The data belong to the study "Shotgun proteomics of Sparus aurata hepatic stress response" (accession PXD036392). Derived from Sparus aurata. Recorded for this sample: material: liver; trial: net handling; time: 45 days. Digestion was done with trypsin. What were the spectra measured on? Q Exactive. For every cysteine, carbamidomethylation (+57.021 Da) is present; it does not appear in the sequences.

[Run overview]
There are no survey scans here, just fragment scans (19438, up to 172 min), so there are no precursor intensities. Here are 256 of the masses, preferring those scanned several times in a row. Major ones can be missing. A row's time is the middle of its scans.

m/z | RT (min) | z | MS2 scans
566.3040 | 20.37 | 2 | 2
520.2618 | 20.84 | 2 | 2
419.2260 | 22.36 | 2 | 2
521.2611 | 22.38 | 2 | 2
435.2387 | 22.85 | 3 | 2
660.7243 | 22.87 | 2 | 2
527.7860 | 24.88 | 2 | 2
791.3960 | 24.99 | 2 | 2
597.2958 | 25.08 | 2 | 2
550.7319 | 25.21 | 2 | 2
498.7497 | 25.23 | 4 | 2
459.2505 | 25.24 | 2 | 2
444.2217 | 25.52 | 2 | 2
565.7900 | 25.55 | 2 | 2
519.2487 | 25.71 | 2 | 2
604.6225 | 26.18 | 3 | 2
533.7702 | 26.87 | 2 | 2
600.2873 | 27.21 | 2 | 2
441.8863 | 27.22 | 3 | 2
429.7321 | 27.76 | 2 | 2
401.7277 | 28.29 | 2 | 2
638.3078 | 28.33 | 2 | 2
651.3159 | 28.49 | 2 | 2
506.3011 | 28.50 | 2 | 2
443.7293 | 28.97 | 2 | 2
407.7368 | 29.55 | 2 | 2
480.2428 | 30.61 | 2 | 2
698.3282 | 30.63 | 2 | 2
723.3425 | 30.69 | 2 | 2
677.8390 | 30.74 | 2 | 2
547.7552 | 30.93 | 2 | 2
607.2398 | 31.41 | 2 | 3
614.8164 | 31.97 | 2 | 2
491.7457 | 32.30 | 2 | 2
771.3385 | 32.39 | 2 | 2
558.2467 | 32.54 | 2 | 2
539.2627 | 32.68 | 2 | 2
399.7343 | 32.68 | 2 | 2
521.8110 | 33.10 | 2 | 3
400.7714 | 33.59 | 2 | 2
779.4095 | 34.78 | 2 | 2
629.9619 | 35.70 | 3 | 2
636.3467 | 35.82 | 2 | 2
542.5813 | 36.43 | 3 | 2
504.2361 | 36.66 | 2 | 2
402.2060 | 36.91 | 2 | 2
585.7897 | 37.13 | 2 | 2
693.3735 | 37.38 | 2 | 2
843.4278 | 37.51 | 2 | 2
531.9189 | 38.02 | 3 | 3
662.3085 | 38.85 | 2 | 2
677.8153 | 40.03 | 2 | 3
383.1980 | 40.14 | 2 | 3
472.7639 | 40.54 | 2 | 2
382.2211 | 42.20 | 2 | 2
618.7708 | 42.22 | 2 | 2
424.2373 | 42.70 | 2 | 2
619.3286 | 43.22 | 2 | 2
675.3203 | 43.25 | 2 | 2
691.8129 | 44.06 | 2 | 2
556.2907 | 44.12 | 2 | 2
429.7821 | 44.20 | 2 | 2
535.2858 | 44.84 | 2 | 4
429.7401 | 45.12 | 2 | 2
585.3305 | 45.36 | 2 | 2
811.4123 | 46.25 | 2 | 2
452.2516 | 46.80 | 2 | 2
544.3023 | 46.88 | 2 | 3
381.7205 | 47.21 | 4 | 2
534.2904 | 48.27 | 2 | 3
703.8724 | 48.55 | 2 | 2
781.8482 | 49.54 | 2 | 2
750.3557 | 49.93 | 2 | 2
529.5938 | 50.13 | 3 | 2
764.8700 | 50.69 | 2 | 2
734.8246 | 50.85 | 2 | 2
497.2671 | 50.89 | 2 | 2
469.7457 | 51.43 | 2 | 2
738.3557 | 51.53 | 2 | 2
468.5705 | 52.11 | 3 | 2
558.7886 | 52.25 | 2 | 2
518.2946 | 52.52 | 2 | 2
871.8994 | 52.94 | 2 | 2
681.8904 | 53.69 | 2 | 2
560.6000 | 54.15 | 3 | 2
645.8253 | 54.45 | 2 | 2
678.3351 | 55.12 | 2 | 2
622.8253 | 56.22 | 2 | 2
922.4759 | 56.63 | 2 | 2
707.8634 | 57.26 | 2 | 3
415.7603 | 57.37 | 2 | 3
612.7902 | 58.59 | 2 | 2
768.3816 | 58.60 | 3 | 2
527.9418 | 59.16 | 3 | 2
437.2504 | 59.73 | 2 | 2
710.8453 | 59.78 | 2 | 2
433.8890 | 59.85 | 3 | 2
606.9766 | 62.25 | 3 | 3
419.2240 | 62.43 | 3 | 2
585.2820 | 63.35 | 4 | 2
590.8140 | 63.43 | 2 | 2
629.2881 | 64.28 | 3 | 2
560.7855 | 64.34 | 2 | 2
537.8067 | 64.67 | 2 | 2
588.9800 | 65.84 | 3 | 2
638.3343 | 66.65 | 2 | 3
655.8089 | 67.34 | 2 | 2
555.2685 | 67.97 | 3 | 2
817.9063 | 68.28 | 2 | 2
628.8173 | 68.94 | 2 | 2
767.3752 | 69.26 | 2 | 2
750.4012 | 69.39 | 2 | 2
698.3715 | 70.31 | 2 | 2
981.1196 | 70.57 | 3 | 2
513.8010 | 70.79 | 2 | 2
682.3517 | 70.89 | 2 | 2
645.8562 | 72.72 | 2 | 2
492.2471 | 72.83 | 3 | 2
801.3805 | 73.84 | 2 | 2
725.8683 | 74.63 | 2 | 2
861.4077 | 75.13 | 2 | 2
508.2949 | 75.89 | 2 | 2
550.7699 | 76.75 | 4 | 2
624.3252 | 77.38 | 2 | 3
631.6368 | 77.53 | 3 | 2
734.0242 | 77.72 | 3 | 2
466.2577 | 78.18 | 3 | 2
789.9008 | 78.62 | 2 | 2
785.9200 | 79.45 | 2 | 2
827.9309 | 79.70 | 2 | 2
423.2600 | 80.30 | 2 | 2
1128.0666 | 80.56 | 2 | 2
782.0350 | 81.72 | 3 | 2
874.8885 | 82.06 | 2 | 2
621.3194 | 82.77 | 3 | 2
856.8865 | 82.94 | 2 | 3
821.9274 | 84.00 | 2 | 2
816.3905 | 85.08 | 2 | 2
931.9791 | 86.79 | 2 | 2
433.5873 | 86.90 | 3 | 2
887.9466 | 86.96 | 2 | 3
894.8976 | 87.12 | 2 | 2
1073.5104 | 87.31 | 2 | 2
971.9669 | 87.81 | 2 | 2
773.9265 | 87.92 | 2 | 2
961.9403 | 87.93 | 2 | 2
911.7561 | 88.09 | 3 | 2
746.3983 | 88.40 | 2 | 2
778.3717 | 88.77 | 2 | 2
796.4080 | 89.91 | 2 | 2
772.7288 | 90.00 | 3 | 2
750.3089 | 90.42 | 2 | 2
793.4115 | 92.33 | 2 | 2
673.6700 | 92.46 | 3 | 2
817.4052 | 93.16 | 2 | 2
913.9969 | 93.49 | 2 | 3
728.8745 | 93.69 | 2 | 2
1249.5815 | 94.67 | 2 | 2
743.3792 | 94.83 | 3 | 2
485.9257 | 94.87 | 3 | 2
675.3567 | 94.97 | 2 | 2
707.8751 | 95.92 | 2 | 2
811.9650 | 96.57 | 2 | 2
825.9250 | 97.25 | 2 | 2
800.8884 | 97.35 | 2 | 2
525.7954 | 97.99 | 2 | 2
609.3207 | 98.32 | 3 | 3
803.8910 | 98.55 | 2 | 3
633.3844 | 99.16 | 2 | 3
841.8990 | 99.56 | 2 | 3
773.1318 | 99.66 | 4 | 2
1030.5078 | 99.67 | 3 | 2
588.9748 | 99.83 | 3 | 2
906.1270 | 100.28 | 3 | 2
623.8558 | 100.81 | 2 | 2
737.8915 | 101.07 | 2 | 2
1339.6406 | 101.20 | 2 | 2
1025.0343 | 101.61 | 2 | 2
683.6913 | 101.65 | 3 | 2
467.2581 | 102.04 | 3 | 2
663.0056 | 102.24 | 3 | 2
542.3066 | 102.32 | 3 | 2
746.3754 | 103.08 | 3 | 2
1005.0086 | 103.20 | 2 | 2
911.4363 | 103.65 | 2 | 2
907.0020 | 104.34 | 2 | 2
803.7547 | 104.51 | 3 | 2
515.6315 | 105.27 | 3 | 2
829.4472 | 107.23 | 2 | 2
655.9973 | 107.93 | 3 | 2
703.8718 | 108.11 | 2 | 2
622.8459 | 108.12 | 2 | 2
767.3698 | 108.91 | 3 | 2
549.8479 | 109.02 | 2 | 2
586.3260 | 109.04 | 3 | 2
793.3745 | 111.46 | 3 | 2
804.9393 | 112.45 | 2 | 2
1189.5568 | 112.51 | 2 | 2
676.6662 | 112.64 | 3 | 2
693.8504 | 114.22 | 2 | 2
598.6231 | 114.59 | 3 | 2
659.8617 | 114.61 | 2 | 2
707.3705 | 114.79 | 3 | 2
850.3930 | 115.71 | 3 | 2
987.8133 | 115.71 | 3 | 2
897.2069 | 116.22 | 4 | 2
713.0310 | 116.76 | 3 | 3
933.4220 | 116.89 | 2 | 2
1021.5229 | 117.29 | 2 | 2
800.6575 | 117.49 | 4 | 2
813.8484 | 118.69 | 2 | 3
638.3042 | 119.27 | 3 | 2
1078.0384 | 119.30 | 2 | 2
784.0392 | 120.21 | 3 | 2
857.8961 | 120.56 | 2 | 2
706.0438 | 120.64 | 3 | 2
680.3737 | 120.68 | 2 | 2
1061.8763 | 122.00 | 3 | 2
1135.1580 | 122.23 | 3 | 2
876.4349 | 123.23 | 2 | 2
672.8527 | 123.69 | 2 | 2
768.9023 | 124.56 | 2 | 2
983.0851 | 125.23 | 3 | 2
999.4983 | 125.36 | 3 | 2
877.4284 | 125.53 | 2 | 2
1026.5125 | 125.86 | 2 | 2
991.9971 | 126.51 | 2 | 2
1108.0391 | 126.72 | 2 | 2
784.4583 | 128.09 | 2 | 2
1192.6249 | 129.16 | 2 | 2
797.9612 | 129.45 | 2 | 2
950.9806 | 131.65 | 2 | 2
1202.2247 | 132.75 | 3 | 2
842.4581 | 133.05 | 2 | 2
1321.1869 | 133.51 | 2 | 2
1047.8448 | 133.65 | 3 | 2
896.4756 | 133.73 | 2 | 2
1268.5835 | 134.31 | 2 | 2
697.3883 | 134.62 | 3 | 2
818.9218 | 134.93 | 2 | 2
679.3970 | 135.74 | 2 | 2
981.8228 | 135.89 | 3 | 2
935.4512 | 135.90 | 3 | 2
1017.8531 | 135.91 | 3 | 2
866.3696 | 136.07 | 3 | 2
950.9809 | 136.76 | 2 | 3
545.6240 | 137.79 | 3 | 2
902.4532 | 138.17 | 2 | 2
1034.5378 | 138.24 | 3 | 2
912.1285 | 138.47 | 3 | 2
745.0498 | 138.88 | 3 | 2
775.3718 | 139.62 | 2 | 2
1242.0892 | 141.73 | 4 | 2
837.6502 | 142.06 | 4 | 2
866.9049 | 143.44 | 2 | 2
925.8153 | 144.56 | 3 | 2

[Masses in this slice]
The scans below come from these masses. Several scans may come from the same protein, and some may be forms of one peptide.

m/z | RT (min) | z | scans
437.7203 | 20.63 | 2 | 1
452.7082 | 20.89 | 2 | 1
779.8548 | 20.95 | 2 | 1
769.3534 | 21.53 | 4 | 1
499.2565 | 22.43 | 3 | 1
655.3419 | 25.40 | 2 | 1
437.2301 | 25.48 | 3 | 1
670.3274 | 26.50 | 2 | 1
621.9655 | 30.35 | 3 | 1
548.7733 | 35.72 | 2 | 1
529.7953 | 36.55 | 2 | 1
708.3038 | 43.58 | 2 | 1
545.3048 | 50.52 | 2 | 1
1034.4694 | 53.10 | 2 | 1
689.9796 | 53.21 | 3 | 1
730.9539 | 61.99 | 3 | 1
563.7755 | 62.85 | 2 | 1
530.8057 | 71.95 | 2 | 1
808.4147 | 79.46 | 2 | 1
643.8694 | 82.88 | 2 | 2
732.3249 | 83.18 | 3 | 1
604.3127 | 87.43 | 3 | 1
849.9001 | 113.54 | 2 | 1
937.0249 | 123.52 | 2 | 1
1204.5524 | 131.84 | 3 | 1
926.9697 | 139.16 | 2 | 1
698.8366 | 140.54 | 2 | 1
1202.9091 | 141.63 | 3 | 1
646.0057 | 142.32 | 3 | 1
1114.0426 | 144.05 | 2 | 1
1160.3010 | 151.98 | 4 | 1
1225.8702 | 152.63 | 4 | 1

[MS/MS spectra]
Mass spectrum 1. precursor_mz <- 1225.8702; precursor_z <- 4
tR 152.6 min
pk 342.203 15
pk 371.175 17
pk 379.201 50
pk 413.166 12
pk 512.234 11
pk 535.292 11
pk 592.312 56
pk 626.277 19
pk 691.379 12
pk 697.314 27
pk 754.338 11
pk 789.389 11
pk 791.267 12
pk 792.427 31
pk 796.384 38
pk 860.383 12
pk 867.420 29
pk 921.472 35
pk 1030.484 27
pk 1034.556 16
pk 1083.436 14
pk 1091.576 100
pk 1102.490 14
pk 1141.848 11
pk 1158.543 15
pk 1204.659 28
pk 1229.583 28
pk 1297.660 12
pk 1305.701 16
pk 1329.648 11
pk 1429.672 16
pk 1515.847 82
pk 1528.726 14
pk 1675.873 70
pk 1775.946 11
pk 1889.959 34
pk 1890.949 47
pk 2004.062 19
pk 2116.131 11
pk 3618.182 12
Peptide: no confident match

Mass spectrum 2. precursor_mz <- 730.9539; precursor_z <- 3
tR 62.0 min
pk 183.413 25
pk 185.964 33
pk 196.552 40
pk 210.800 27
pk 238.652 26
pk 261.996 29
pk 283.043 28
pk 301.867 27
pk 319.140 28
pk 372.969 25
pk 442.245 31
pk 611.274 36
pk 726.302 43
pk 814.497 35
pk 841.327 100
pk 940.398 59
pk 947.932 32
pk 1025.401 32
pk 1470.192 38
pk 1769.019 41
Peptide: FCHVGPDDCYVDDGESYR - toss-up, 60%
Protein: trypsin (LOC115596837, A0A671WY39), if the peptide is right
Fragment annotation: 611.27 is y_5 | 726.30 is y_6 | 841.33 is y_7 | 940.40 is y_8

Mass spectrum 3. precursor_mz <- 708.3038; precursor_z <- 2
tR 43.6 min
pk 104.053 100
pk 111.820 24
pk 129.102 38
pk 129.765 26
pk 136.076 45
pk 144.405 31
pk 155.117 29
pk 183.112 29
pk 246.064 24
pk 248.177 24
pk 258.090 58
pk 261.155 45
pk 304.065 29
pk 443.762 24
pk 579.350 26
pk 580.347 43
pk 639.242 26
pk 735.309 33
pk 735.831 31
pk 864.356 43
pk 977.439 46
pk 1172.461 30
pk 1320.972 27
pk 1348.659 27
Peptide: GSMYLEEETDNK - very likely, 90%
Protein: Phenylalanine-4-hydroxylase (PAH, A0A671WT04)
Fragment annotation: 261.16 is y_2 | 735.31 is y_6 | 864.36 is y_7 | 977.44 is y_8 | 129.10 is y_1-H2O | 258.09 is b_3-H2O | 104.05 is immonium M | 136.08 is immonium Y

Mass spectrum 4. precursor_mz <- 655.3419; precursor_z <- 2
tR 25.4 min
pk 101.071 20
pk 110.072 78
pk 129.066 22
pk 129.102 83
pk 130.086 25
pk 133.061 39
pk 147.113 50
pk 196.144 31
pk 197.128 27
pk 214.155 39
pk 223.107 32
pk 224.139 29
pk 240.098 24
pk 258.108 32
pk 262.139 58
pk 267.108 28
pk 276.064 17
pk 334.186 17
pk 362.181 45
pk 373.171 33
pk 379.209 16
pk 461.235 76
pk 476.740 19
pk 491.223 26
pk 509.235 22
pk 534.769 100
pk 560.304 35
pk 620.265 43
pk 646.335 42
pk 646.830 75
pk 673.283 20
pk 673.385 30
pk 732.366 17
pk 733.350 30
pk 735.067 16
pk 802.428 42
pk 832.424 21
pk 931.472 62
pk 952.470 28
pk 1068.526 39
Peptide: QLHEELVAQDK - near certain, 99%
Protein: Carnitine O-palmitoyltransferase 2, mitochondrial (CPT2, A0A671UYL3)
Fragment annotation: 147.11 is y_1 | 262.14 is y_2 | 461.24 is y_4 | 560.30 is y_5 | 673.39 is y_6 | 802.43 is y_7 | 931.47 is y_8 | 1068.53 is y_9 | 534.77 is y_9²⁺ | 379.21 is b_3 | 129.10 is y_1-H2O | 130.09 is y_1-NH3 | 373.17 is y_3-NH3 | 224.14 is b_2-H2O | 362.18 is b_3-NH3 | 491.22 is b_4-NH3 | 620.27 is b_5-NH3 | 732.37 is b_6-H2O | 733.35 is b_6-NH3 | 832.42 is b_7-NH3 | 101.07 is a_1 | 214.16 is a_2 | 646.34 is precursor-H2O²⁺ | 646.83 is precursor-NH3²⁺ | 267.11 is internal HE | 509.24 is internal LHEE | 110.07 is immonium H

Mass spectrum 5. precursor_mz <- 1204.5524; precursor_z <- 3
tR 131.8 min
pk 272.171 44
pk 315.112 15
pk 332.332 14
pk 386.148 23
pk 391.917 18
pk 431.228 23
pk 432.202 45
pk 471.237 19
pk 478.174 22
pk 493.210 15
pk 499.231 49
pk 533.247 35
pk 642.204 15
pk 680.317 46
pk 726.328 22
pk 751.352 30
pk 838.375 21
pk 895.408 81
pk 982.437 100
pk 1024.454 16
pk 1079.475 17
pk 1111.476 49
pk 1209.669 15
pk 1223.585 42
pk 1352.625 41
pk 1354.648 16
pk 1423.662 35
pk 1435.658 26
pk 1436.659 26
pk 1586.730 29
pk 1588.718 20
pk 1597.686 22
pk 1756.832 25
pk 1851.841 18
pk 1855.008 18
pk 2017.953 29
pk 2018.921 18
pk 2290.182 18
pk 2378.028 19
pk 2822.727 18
Peptide: CPGALPEGQNSPQVCPYGLYAEQLSGSAFTCPR - near certain, 99%
Protein: Homogentisate 1,2-dioxygenase (HGD, A0A671WMF0)
Fragment annotation: 272.17 is y_2 | 432.20 is y_3 | 533.25 is y_4 | 680.32 is y_5 | 751.35 is y_6 | 838.38 is y_7 | 895.41 is y_8 | 982.44 is y_9 | 1223.59 is y_11 | 1352.63 is y_12 | 1423.66 is y_13 | 1586.73 is y_14 | 1756.83 is y_16 | 315.11 is b_3 | 386.15 is b_4 | 499.23 is b_5 | 1024.45 is b_10 | 1111.48 is b_11 | 1435.66 is b_14 | 471.24 is a_5 | 431.23 is internal PYGL | 478.17 is internal CPYG | 1436.66 is b_14 M+1

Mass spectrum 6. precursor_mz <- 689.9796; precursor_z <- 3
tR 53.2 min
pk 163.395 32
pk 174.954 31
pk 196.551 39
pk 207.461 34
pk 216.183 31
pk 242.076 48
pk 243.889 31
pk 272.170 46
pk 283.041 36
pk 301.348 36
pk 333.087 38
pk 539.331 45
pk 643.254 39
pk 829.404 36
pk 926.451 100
Peptide: GDCVPGEQVAEPTTEPEPR - toss-up, 60%
Protein: Protein AMBP (LOC115593154, A0A671WGZ9), if the peptide is right
Fragment annotation: 272.17 is y_2 | 829.40 is y_7 | 926.45 is y_8 | 333.09 is b_3

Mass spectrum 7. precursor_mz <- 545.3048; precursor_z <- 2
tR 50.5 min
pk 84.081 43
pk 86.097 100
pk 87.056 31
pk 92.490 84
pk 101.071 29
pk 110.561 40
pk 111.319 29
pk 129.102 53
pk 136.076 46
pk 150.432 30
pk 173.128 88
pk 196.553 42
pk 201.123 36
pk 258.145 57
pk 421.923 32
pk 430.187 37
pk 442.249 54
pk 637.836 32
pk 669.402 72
Peptide: unassigned

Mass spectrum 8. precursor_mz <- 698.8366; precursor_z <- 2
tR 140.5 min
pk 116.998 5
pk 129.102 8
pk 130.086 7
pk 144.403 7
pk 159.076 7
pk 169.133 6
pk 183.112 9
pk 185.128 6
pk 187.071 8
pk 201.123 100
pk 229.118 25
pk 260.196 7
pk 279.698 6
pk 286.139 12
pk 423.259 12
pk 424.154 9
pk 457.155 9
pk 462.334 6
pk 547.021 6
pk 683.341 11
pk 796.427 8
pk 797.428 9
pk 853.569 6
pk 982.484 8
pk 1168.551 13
Peptide: DLGEDALMEYLK - near certain, 99%
Protein: 10-formyltetrahydrofolate dehydrogenase (ALDH1L2, A0A671WGF7)
Fragment annotation: 260.20 is y_2 | 423.26 is y_3 | 683.34 is y_5 | 796.43 is y_6 | 982.48 is y_8 | 1168.55 is y_10 | 229.12 is b_2 | 286.14 is b_3 | 129.10 is y_1-H2O | 130.09 is y_1-NH3 | 201.12 is a_2 | 159.08 is internal GE-CO | 185.13 is internal AL | 187.07 is internal GE | 424.15 is internal MEY

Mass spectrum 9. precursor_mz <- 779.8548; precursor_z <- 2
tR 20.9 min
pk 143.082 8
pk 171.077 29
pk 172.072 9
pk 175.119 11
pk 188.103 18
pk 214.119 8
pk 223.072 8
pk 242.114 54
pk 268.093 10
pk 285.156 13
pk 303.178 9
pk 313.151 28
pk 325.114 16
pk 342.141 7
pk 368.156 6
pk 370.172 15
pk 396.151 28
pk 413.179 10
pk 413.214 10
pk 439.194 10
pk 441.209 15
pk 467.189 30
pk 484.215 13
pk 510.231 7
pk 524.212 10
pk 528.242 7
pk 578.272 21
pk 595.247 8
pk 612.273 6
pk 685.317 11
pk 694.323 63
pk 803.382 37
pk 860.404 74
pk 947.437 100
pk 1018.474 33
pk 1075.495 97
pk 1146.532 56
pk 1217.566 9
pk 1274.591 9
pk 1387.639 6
Peptide: GNP[Oxidation]GAAGASGPQGSMGAR - very likely, 90%
Protein: Collagen, type I, alpha 2 (COL1A2, A0A671TPX8)
Fragment annotation: 175.12 is y_1 | 303.18 is y_3 | 578.27 is y_6 | 803.38 is y_8 | 860.40 is y_9 | 947.44 is y_10 | 1018.47 is y_11 | 1075.50 is y_12 | 1146.53 is y_13 | 1217.57 is y_14 | 1274.59 is y_15 | 1387.64 is y_16 | 694.32 is y_16²⁺ | 172.07 is b_2 | 342.14 is b_4 | 413.18 is b_5 | 484.22 is b_6 | 612.27 is b_8 | 685.32 is y_16-H2O²⁺ | 268.09 is b_3-NH3 | 325.11 is b_4-NH3 | 396.15 is b_5-NH3 | 467.19 is b_6-NH3 | 524.21 is b_7-NH3 | 595.25 is b_8-NH3 | 143.08 is internal AA | 171.08 is internal P[Oxidation]G | 242.11 is internal P[Oxidation]GA | 313.15 is internal P[Oxidation]GAA | 370.17 is internal SGPQ | 441.21 is internal P[Oxidation]GAAGA

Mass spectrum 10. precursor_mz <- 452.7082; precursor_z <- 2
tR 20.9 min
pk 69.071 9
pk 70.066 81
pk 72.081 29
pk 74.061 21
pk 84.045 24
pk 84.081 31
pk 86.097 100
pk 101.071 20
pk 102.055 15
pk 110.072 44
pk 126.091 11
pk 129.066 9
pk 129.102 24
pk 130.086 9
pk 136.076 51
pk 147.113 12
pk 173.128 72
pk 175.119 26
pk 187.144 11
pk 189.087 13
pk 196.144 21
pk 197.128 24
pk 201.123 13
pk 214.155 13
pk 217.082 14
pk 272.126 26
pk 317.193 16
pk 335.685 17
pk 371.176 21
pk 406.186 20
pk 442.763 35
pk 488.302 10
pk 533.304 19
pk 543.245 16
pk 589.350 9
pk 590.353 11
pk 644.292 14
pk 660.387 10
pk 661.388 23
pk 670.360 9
Peptide: YPTHACR - near certain, 98%
Protein: Phenylalanine-4-hydroxylase (PAH, A0A671WT04)
Fragment annotation: 175.12 is y_1 | 406.19 is y_3 | 543.25 is y_4 | 272.13 is y_4²⁺ | 644.29 is y_5 | 371.18 is y_6²⁺ | 70.07 is immonium P | 74.06 is immonium T | 110.07 is immonium H | 136.08 is immonium Y

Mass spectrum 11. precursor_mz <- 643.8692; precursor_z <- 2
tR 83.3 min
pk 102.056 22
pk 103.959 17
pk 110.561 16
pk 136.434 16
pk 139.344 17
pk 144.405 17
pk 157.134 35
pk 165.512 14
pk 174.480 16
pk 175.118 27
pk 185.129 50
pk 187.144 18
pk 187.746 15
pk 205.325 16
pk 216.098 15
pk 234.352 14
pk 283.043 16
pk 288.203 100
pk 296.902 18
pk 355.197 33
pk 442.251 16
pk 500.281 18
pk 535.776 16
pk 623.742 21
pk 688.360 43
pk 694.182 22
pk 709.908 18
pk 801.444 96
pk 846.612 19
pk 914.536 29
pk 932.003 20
Peptide: IASTILSTPDLR - near certain, 99%
Protein: Aspartate aminotransferase (GOT2, A0A671UCE4)
Fragment annotation: 175.12 is y_1 | 288.20 is y_2 | 500.28 is y_4 | 688.36 is y_6 | 801.44 is y_7 | 914.54 is y_8 | 185.13 is b_2 | 355.20 is b_4-H2O | 157.13 is a_2

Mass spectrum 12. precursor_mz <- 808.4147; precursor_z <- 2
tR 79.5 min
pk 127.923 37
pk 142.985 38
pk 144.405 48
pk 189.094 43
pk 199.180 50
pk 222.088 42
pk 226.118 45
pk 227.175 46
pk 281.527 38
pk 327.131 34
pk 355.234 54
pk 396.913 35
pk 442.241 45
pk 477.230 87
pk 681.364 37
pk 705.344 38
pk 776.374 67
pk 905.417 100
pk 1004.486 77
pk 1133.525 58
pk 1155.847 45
Peptide: LLQQEVEAIN[Deamidated]GSADK - near certain, 98%
Protein: Tripartite motif-containing protein 16-like (A0A671Z4R3)
Fragment annotation: 477.23 is y_5 | 705.34 is y_7 | 776.37 is y_8 | 905.42 is y_9 | 1004.49 is y_10 | 1133.53 is y_11 | 227.18 is b_2 | 355.23 is b_3 | 199.18 is a_2

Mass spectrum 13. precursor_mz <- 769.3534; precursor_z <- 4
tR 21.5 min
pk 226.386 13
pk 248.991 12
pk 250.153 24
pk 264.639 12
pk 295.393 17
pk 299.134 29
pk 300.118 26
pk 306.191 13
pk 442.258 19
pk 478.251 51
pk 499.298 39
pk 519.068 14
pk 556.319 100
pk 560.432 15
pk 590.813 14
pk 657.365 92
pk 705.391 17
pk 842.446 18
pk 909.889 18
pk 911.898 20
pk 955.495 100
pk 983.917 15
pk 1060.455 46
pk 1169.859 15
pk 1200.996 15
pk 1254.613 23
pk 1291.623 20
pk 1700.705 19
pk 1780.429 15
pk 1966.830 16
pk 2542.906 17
Peptide: GPP[Oxidation]GP[Oxidation]P[Oxidation]GPPGSQGHTGHAGEP[Oxidation]GEP[Oxidation]GQTGPVGAR - long shot, 10%; alternatively GP[Oxidation]P[Oxidation]GPP[Oxidation]GPPGSQGHTGHAGEP[Oxidation]GEP[Oxidation]GQTGPVGAR - long shot, 10%; alternatively GPP[Oxidation]GP[Oxidation]PGPP[Oxidation]GSQGHTGHAGEP[Oxidation]GEP[Oxidation]GQTGPVGAR - long shot, 10%; alternatively GP[Oxidation]P[Oxidation]GPPGPP[Oxidation]GSQGHTGHAGEP[Oxidation]GEP[Oxidation]GQTGPVGAR - long shot, 10%
Protein: Collagen, type I, alpha 2 (COL1A2, A0A671TPX8), if the peptide is right
Fragment annotation for the leading candidate: 499.30 is y_5 | 250.15 is y_5²⁺ | 556.32 is y_6 | 657.37 is y_7 | 842.45 is y_9 | 955.50 is y_10 | 478.25 is y_10²⁺ | 1254.61 is y_13 | 1060.46 is b_23²⁺ | 1201.00 is b_26-NH3²⁺ | 299.13 is internal P[Oxidation]GQ | 300.12 is internal GEP[Oxidation]

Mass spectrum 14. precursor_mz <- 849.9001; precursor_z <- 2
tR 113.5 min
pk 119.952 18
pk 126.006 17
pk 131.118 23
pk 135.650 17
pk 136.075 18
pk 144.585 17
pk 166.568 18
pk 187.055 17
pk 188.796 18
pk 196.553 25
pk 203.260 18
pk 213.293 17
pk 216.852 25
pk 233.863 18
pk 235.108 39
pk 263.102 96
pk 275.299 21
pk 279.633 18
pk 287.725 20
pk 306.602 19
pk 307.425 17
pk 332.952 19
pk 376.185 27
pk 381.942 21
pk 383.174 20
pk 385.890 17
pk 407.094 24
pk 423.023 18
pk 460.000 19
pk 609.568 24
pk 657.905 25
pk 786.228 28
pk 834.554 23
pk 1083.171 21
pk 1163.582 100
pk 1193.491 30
Peptide: DFLCPVAWYEDRK - very likely, 90%
Protein: Homogentisate 1,2-dioxygenase (HGD, A0A671WMF0)
Fragment annotation: 1163.58 is y_9 | 263.10 is b_2 | 376.19 is b_3 | 235.11 is a_2 | 136.08 is immonium Y

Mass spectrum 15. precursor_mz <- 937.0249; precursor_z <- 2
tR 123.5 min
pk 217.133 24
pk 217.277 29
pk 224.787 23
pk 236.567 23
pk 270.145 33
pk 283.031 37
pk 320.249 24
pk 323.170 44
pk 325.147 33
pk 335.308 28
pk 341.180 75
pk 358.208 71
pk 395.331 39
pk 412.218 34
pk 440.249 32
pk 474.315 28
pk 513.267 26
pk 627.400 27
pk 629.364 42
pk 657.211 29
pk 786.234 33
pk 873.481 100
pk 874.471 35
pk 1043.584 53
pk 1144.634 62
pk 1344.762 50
Peptide: VASTVASLTGLPFVTAPNK - very likely, 90%
Protein: Fumarate hydratase, mitochondrial (FH, A0A671VNF3)
Fragment annotation: 358.21 is y_3 | 629.36 is y_6 | 873.48 is y_8 | 1043.58 is y_10 | 1144.63 is y_11 | 1344.76 is y_13 | 412.22 is y_4-NH3 | 513.27 is y_5-NH3 | 341.18 is b_4-H2O | 440.25 is b_5-H2O | 270.15 is internal TAP

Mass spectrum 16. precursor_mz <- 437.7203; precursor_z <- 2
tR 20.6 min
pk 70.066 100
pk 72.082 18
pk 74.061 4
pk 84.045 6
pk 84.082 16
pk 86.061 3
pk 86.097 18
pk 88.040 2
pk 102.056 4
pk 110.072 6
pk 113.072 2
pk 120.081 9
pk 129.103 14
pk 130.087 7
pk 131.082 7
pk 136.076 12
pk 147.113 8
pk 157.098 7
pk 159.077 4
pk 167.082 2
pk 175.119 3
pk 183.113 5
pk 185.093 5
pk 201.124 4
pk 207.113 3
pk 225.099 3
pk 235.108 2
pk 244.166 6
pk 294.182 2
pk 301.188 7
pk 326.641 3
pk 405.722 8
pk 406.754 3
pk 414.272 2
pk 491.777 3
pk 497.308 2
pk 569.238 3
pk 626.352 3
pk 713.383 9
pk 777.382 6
Peptide: PSEM[Oxidation]LGPK - near certain, 99%
Protein: Fumarate hydratase, mitochondrial (FH, A0A671VNF3)
Fragment annotation: 147.11 is y_1 | 244.17 is y_2 | 301.19 is y_3 | 414.27 is y_4 | 777.38 is y_7 | 185.09 is b_2 | 129.10 is y_1-H2O | 130.09 is y_1-NH3 | 497.31 is y_5-CH4SO | 626.35 is y_6-CH4SO | 713.38 is y_7-CH4SO | 167.08 is b_2-H2O | 157.10 is a_2 | 405.72 is precursor-CH4SO²⁺ | 70.07 is immonium P | 84.05 is immonium E-H2O | 84.08 is immonium K-NH3 | 86.10 is immonium L/I | 102.06 is immonium E

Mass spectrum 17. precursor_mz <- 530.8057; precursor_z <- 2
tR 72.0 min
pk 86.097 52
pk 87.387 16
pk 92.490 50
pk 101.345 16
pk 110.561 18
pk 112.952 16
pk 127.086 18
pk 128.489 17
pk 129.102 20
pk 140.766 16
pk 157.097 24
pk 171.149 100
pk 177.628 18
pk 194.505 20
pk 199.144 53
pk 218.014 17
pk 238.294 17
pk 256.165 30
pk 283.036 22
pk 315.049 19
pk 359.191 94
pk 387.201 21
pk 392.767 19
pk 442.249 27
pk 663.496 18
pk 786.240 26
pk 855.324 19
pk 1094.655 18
Peptide: VVGVFTVPDK - very likely, 90%
Protein: 10-formyltetrahydrofolate dehydrogenase (ALDH1L2, A0A671WGF7)
Fragment annotation: 359.19 is y_3 | 199.14 is b_2 | 256.17 is b_3 | 129.10 is y_1-H2O | 171.15 is a_2

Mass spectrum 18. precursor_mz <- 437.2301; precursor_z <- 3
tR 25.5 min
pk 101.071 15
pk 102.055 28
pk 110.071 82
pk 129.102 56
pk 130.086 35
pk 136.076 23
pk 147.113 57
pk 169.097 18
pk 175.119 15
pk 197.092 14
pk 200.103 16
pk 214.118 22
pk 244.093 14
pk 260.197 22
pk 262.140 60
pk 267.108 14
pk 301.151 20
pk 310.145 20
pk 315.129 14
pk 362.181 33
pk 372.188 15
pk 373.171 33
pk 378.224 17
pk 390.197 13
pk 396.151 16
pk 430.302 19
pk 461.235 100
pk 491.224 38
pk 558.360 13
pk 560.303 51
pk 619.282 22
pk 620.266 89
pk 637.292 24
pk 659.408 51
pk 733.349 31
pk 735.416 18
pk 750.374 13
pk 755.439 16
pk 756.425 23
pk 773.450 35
The same neutral mass as scan 4, at another charge and at about the same time. Recurring here: that scan's y_1, y_2, y_4 and y_5.
Peptide: QLHEELVAQDK - near certain, 99%
Protein: Carnitine O-palmitoyltransferase 2, mitochondrial (CPT2, A0A671UYL3)
Fragment annotation: 147.11 is y_1 | 262.14 is y_2 | 390.20 is y_3 | 461.24 is y_4 | 560.30 is y_5 | 637.29 is b_5 | 750.37 is b_6 | 129.10 is y_1-H2O | 130.09 is y_1-NH3 | 372.19 is y_3-H2O | 373.17 is y_3-NH3 | 362.18 is b_3-NH3 | 491.22 is b_4-NH3 | 619.28 is b_5-H2O | 620.27 is b_5-NH3 | 310.15 is b_5-H2O²⁺ | 733.35 is b_6-NH3 | 101.07 is a_1 | 200.10 is internal AQ | 244.09 is internal QD | 267.11 is internal HE | 315.13 is internal AQD | 396.15 is internal HEE | 102.06 is immonium E | 110.07 is immonium H

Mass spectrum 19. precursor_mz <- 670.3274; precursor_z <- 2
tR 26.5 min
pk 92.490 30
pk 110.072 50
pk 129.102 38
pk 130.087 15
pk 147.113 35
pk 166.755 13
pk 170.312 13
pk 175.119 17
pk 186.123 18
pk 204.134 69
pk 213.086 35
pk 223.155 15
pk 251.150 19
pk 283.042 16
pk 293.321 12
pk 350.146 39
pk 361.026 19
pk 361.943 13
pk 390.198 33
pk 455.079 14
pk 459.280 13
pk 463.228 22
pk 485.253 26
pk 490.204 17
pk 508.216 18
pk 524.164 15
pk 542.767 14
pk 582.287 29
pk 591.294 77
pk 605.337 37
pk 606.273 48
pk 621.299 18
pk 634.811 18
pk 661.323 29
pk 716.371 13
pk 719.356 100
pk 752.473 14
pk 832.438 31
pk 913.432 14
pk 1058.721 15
Peptide: ASPDHIISEGEGK - near certain, 99%
Protein: Sulfurtransferase (TST, A0A671WJ80)
Fragment annotation: 147.11 is y_1 | 204.13 is y_2 | 390.20 is y_4 | 606.27 is y_6 | 719.36 is y_7 | 832.44 is y_8 | 485.25 is y_9²⁺ | 542.77 is y_10²⁺ | 591.29 is y_11²⁺ | 634.81 is y_12²⁺ | 508.22 is b_5 | 621.30 is b_6 | 129.10 is y_1-H2O | 130.09 is y_1-NH3 | 186.12 is y_2-H2O | 582.29 is y_11-H2O²⁺ | 490.20 is b_5-H2O | 716.37 is b_7-H2O | 661.32 is precursor-H2O²⁺ | 213.09 is internal PD | 223.16 is internal HI-CO | 251.15 is internal HI | 350.15 is internal PDH | 463.23 is internal PDHI | 110.07 is immonium H

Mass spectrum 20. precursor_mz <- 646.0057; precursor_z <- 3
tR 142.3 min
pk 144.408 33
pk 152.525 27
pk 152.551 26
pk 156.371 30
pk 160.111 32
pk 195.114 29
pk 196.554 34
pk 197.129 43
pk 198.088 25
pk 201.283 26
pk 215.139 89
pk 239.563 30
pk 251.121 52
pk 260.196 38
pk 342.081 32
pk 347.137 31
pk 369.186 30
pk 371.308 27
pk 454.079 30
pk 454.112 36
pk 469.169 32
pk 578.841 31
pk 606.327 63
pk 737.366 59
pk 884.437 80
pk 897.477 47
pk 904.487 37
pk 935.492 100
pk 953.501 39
Peptide: ELNTRPLEVFMCSVLK - very likely, 90%
Protein: small monomeric GTPase (sar1b, A0A671XXS5)
Fragment annotation: 260.20 is y_2 | 606.33 is y_5 | 737.37 is y_6 | 369.19 is y_6²⁺ | 884.44 is y_7 | 953.50 is b_8 | 935.49 is b_8-H2O | 215.14 is a_2 | 347.14 is internal CSV

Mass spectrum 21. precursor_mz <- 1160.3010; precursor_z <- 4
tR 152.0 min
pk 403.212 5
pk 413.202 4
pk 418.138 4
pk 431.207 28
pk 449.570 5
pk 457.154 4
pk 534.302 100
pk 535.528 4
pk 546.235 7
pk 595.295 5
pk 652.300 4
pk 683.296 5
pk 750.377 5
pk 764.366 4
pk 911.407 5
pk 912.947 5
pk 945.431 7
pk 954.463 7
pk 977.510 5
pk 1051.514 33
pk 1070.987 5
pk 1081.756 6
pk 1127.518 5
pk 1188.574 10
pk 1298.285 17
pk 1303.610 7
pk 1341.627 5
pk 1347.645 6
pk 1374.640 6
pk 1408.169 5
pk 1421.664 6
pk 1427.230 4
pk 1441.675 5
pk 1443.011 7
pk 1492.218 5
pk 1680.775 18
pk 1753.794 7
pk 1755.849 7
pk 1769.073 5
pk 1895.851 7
Peptide: DTVPWFPNDIQDLDRFANQILSYGSELEADHPGFTDPVYR - very likely, 90%
Protein: Phenylalanine-4-hydroxylase (PAH, A0A671WT04)
Fragment annotation: 534.30 is y_4 | 750.38 is y_6 | 954.46 is y_8 | 1051.51 is y_9 | 1188.57 is y_10 | 1303.61 is y_11 | 652.30 is y_11²⁺ | 1374.64 is y_12 | 945.43 is y_17²⁺ | 1298.29 is y_34³⁺ | 1441.68 is y_37³⁺ | 413.20 is b_4 | 431.21 is internal PWF | 683.30 is internal PNDIQD

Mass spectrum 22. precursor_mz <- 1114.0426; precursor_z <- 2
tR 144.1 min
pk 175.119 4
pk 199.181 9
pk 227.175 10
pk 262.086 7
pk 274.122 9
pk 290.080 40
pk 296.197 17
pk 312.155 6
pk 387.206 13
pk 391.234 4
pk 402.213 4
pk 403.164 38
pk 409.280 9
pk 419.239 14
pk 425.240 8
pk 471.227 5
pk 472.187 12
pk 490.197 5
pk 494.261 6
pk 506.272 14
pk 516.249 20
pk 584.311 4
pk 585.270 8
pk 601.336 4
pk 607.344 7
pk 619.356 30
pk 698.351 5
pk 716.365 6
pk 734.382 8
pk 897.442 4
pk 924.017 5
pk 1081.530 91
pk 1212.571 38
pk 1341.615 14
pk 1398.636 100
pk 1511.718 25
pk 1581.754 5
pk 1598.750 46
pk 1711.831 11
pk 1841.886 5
Peptide: LLCELSLGEMPSYDLSPFR - near certain, 99%
Protein: Peroxisomal sarcosine oxidase (PIPOX, A0A671X410)
Fragment annotation: 175.12 is y_1 | 419.24 is y_3 | 506.27 is y_4 | 619.36 is y_5 | 734.38 is y_6 | 897.44 is y_7 | 1081.53 is y_9 | 1212.57 is y_10 | 1341.62 is y_11 | 1398.64 is y_12 | 1511.72 is y_13 | 1598.75 is y_14 | 1711.83 is y_15 | 227.18 is b_2 | 387.21 is b_3 | 516.25 is b_4 | 716.37 is b_6 | 402.21 is y_3-NH3 | 698.35 is b_6-H2O | 199.18 is a_2 | 262.09 is internal CE-CO | 274.12 is internal LC | 290.08 is internal CE | 403.16 is internal LCE | 490.20 is internal CELS

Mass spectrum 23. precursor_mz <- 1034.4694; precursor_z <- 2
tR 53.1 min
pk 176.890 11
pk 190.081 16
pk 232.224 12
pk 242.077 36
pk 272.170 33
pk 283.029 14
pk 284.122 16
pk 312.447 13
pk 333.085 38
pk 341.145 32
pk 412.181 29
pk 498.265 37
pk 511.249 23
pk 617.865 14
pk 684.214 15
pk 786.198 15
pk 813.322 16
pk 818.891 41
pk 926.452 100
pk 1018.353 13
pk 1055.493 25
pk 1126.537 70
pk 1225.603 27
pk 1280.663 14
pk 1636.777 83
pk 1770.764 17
Peptide: GDCVPGEQVAEPTTEPEPR - very likely, 90%
Protein: Protein AMBP (LOC115593154, A0A671WGZ9)
Fragment annotation: 272.17 is y_2 | 498.27 is y_4 | 926.45 is y_8 | 1055.49 is y_9 | 1126.54 is y_10 | 1225.60 is y_11 | 1636.78 is y_15 | 818.89 is y_15²⁺ | 333.09 is b_3 | 284.12 is internal PGE | 412.18 is internal PGEQ | 511.25 is internal PGEQV

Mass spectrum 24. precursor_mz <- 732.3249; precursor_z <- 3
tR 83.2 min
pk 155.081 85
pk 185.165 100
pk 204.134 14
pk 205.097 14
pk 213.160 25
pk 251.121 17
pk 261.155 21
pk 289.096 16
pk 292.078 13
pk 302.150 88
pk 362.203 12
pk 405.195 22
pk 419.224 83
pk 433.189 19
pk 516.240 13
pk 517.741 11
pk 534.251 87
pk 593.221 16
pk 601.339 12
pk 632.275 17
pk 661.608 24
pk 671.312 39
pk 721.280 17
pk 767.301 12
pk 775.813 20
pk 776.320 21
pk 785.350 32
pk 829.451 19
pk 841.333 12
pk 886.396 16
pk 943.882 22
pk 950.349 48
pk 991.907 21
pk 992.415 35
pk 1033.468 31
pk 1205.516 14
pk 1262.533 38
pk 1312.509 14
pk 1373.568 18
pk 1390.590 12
Peptide: VIPGFMCQGGDFTNHN[Deamidated]GTGGK - near certain, 99%
Protein: Peptidyl-prolyl cis-trans isomerase (LOC115592637, A0A671YJV0)
Fragment annotation: 204.13 is y_2 | 261.16 is y_3 | 362.20 is y_4 | 419.22 is y_5 | 534.25 is y_6 | 671.31 is y_7 | 785.35 is y_8 | 886.40 is y_9 | 1033.47 is y_10 | 1205.52 is y_12 | 1262.53 is y_13 | 1390.59 is y_14 | 775.81 is y_15²⁺ | 841.33 is y_16²⁺ | 991.91 is y_19²⁺ | 661.61 is y_19³⁺ | 213.16 is b_2 | 516.24 is y_6-H2O | 1373.57 is y_14-NH3 | 767.30 is y_15-NH3²⁺ | 185.17 is a_2 | 155.08 is internal PG | 205.10 is internal GF | 289.10 is internal CQ | 292.08 is internal MC | 302.15 is internal PGF | 433.19 is internal PGFM | 593.22 is internal PGFMC | 721.28 is internal PGFMCQ | 776.32 is y_15²⁺ M+1 | 992.42 is y_19²⁺ M+1

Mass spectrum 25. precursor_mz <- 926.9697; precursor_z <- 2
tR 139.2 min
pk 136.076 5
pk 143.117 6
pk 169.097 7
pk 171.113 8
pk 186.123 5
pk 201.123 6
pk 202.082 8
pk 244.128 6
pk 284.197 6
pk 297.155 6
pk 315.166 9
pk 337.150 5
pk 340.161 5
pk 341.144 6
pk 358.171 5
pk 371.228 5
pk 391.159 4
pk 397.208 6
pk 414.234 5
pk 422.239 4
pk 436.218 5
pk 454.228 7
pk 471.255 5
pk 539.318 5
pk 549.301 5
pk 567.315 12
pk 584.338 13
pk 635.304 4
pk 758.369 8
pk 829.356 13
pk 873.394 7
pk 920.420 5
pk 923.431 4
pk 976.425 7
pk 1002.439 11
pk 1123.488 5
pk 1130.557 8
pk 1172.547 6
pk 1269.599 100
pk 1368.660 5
Peptide: GILSNVPAVEDTTDFFK - near certain, 99%
Protein: 10-formyltetrahydrofolate dehydrogenase (ALDH1L2, A0A671WGF7)
Fragment annotation: 758.37 is y_6 | 873.39 is y_7 | 1002.44 is y_8 | 1172.55 is y_10 | 1269.60 is y_11 | 635.30 is y_11²⁺ | 1368.66 is y_12 | 171.11 is b_2 | 284.20 is b_3 | 371.23 is b_4 | 584.34 is b_6 | 567.32 is b_6-NH3 | 143.12 is a_2 | 169.10 is internal PA | 201.12 is internal LS | 202.08 is internal SN | 297.16 is internal LSN-H2O | 315.17 is internal LSN | 397.21 is internal PAVE | 414.23 is internal LSNV

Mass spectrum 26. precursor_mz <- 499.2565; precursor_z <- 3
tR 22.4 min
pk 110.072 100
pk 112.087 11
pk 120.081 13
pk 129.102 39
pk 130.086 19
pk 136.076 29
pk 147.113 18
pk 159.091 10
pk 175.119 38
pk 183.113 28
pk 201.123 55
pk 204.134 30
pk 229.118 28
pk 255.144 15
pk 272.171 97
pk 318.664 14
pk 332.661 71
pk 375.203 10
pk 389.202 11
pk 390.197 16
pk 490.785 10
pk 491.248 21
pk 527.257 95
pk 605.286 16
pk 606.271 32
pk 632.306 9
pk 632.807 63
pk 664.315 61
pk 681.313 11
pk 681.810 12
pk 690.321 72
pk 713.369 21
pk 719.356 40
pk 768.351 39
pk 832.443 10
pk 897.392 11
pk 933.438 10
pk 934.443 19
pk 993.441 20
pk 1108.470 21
Compared with scan 19, the neutral mass is about 156.11 Da heavier. Recurring here: scan 19's y_1, y_2, y_4, y_6, y_7 and y_8. Moved by the same mass: that scan's b_5 to 664.32 (b_6 here).
Peptide: RASPDHIISEGEGK - near certain, 99%
Protein: Sulfurtransferase (TST, A0A671WJ80)
Fragment annotation: 147.11 is y_1 | 204.13 is y_2 | 390.20 is y_4 | 606.27 is y_6 | 719.36 is y_7 | 832.44 is y_8 | 527.26 is b_5 | 664.32 is b_6 | 332.66 is b_6²⁺ | 389.20 is b_7²⁺ | 129.10 is y_1-H2O | 130.09 is y_1-NH3 | 183.11 is internal IS-H2O | 201.12 is internal IS | 110.07 is immonium H | 112.09 is immonium R-NH3

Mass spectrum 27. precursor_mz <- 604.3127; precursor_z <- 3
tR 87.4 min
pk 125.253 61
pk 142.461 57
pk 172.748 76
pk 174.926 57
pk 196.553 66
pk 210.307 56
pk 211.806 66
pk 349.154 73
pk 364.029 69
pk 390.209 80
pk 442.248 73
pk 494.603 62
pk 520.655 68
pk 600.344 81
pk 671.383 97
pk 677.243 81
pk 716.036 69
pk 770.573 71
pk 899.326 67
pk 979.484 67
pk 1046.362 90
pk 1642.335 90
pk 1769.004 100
Peptide: KYNIFCNTVAPLAGSR - toss-up, 60%
Protein: Peroxisomal multifunctional enzyme type 2 (HSD17B4, A0A671UV56), if the peptide is right
Fragment annotation: 390.21 is y_4 | 600.34 is y_6 | 671.38 is y_7

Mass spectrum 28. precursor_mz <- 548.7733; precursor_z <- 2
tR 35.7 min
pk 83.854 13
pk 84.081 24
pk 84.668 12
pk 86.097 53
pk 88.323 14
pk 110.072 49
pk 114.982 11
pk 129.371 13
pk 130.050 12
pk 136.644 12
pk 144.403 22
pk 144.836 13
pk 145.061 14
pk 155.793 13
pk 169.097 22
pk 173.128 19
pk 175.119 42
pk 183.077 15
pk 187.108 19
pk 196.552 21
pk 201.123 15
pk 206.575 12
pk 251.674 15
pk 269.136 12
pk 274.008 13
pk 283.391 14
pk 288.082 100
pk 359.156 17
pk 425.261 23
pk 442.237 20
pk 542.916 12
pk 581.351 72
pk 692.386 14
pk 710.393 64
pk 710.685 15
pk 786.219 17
Peptide: DGDVEGVLHR - near certain, 99%
Protein: 10-formyltetrahydrofolate dehydrogenase (ALDH1L2, A0A671WGF7)
Fragment annotation: 175.12 is y_1 | 425.26 is y_3 | 581.35 is y_5 | 710.39 is y_6 | 288.08 is b_3 | 692.39 is y_6-H2O | 145.06 is a_2 | 86.10 is immonium L/I | 110.07 is immonium H

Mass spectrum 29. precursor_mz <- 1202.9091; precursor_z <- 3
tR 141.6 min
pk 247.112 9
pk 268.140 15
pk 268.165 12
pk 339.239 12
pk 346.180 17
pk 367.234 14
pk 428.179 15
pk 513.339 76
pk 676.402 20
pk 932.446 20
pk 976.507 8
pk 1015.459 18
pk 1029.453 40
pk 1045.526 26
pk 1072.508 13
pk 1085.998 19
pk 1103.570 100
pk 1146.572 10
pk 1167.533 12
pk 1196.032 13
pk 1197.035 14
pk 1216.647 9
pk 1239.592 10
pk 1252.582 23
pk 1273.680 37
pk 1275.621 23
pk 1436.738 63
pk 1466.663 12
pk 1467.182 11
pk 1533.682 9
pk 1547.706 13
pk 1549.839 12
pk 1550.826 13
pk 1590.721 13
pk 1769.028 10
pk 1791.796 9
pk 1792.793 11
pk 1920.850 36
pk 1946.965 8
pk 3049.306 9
Peptide: [Gln->pyro-Glu]-QRFPCFLLTEGEESNEHIYGLPSNEYPGLVK - near certain, 99%
Protein: Peroxisomal sarcosine oxidase (PIPOX, A0A671X410)
Fragment annotation: 513.34 is y_5 | 676.40 is y_6 | 1103.57 is y_10 | 1216.65 is y_11 | 1273.68 is y_12 | 1436.74 is y_13 | 1549.84 is y_14 | 268.14 is b_2 | 932.45 is b_7 | 1045.53 is b_8 | 1146.57 is b_9 | 1275.62 is b_10 | 1590.72 is b_13 | 1791.80 is b_15 | 1920.85 is b_16 | 1029.45 is b_17²⁺ | 1086.00 is b_18²⁺ | 1167.53 is b_19²⁺ | 1196.03 is b_20²⁺ | 1252.58 is b_21²⁺ | 1547.71 is b_26²⁺ | 268.17 is internal GLP | 367.23 is internal PGLV | 428.18 is internal PSNE | 1792.79 is b_15 M+1

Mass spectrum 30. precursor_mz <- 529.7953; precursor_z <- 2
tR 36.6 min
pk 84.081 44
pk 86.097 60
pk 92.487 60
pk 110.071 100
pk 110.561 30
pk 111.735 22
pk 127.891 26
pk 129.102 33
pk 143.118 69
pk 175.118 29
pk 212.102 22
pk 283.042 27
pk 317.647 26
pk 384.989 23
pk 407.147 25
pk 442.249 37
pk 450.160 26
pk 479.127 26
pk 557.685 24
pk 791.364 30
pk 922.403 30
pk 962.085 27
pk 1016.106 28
Peptide: unidentified

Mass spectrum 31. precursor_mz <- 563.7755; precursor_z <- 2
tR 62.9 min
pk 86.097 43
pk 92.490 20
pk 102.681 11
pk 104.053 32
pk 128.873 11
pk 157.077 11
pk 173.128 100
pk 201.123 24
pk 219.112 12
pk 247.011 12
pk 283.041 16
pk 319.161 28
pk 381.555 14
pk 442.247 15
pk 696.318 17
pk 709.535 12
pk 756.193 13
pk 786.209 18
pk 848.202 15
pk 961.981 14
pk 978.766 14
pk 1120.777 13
Peptide: SIMVDYVGDK - very likely, 90%
Protein: Nucleolin (ncl, A0A671Z3U5)
Fragment annotation: 319.16 is y_3 | 696.32 is y_6 | 201.12 is b_2 | 173.13 is a_2 | 86.10 is immonium L/I | 104.05 is immonium M

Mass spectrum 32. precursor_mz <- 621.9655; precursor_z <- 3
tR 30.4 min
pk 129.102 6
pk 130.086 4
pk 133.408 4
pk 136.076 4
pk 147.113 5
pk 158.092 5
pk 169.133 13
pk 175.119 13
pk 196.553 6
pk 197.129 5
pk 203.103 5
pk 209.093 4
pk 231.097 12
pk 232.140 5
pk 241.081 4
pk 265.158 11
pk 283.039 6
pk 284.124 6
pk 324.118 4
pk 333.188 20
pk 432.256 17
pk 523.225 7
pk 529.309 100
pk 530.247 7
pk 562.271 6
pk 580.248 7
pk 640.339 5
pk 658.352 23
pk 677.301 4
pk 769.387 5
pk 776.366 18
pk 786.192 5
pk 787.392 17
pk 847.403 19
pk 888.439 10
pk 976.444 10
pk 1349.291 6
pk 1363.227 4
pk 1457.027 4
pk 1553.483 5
Peptide: VN[Deamidated]GNHGPVAETEEPVTGR - very likely, 90%; alternatively VNGN[Deamidated]HGPVAETEEPVTGR - long shot, 10%
Protein: Phenylalanine-4-hydroxylase (PAH, A0A671WT04)
Fragment annotation for the leading candidate: 175.12 is y_1 | 232.14 is y_2 | 333.19 is y_3 | 432.26 is y_4 | 529.31 is y_5 | 265.16 is y_5²⁺ | 658.35 is y_6 | 787.39 is y_7 | 888.44 is y_8 | 523.23 is b_5 | 580.25 is b_6 | 677.30 is b_7 | 776.37 is b_8 | 847.40 is b_9 | 976.44 is b_10 | 158.09 is y_1-NH3 | 640.34 is y_6-H2O | 769.39 is y_7-H2O | 530.25 is b_11-H2O²⁺ | 169.13 is internal PV-CO | 197.13 is internal PV | 203.10 is internal ET-CO | 231.10 is internal ET

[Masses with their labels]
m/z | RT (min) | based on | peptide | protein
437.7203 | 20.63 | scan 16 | PSEM[Oxidation]LGPK | Fumarate hydratase, mitochondrial (A0A671VNF3)
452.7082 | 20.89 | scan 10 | YPTHACR | PAH
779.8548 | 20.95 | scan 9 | GNP[Oxidation]GAAGASGPQGSMGAR | COL1A2
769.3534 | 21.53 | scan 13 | GPP[Oxidation]GP[Oxidation]P[Oxidation]GPPGSQGHTGHAGEP[Oxidation]GEP[Oxidation]GQTGPVGAR (only a guess) | COL1A2, if the peptide is right
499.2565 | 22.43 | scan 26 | RASPDHIISEGEGK | TST
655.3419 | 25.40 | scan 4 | QLHEELVAQDK | CPT2
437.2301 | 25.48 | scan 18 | QLHEELVAQDK | CPT2
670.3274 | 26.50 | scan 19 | ASPDHIISEGEGK | TST
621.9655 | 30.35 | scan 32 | VN[Deamidated]GNHGPVAETEEPVTGR (site uncertain) | PAH
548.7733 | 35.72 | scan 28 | DGDVEGVLHR | ALDH1L2
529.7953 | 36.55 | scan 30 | unlabelled | -
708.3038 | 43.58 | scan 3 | GSMYLEEETDNK | PAH
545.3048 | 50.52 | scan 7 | unlabelled | -
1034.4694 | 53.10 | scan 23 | GDCVPGEQVAEPTTEPEPR | Protein AMBP (A0A671WGZ9)
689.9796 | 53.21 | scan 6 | GDCVPGEQVAEPTTEPEPR (uncertain) | Protein AMBP (A0A671WGZ9), if the peptide is right
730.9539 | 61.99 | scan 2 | FCHVGPDDCYVDDGESYR (uncertain) | trypsin (A0A671WY39), if the peptide is right
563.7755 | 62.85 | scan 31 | SIMVDYVGDK | ncl
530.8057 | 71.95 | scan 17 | VVGVFTVPDK | ALDH1L2
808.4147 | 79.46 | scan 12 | LLQQEVEAIN[Deamidated]GSADK | Tripartite motif-containing protein 16-like (A0A671Z4R3)
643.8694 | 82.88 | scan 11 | IASTILSTPDLR | GOT2
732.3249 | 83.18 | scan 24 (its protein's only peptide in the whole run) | VIPGFMCQGGDFTNHN[Deamidated]GTGGK | Peptidyl-prolyl cis-trans isomerase (A0A671YJV0) (rests on one peptide)
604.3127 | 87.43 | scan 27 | KYNIFCNTVAPLAGSR (uncertain) | HSD17B4, if the peptide is right
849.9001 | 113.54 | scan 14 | DFLCPVAWYEDRK | HGD
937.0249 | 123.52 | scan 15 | VASTVASLTGLPFVTAPNK | Fumarate hydratase, mitochondrial (A0A671VNF3)
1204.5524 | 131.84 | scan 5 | CPGALPEGQNSPQVCPYGLYAEQLSGSAFTCPR | HGD
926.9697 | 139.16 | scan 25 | GILSNVPAVEDTTDFFK | ALDH1L2
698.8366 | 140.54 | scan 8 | DLGEDALMEYLK | ALDH1L2
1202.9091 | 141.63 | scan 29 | [Gln->pyro-Glu]-QRFPCFLLTEGEESNEHIYGLPSNEYPGLVK | PIPOX
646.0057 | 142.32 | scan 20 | ELNTRPLEVFMCSVLK | sar1b
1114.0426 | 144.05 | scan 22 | LLCELSLGEMPSYDLSPFR | PIPOX
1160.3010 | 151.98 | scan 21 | DTVPWFPNDIQDLDRFANQILSYGSELEADHPGFTDPVYR | PAH
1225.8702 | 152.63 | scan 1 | unlabelled | -

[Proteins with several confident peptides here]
- Scans 3, 10, 21 and 32: 4 peptides of Phenylalanine-4-hydroxylase (PAH, A0A671WT04). These scans cover residues 8-25, 29-40, 125-164 and 207-213 of its 467 residues.
- Scans 5 and 14: 2 peptides of Homogentisate 1,2-dioxygenase (HGD, A0A671WMF0). These scans cover residues 21-53 and 236-248 of its 453 residues.
- Scans 8, 17, 25 and 28: 4 peptides of 10-formyltetrahydrofolate dehydrogenase (ALDH1L2, A0A671WGF7). These scans cover residues 48-57, 354-370, 838-847 and 904-915 of its 923 residues.
- Scans 15 and 16: 2 peptides of Fumarate hydratase, mitochondrial (FH, A0A671VNF3). These scans cover residues 282-300 and 492-499 of its 499 residues.
- Scans 19 and 26: 2 peptides of Sulfurtransferase (TST, A0A671WJ80). These scans cover residues 307-320 of its 322 residues.
- Scans 22 and 29: 2 peptides of Peroxisomal sarcosine oxidase (PIPOX, A0A671X410). These scans cover residues 241-271 and 359-377 of its 389 residues.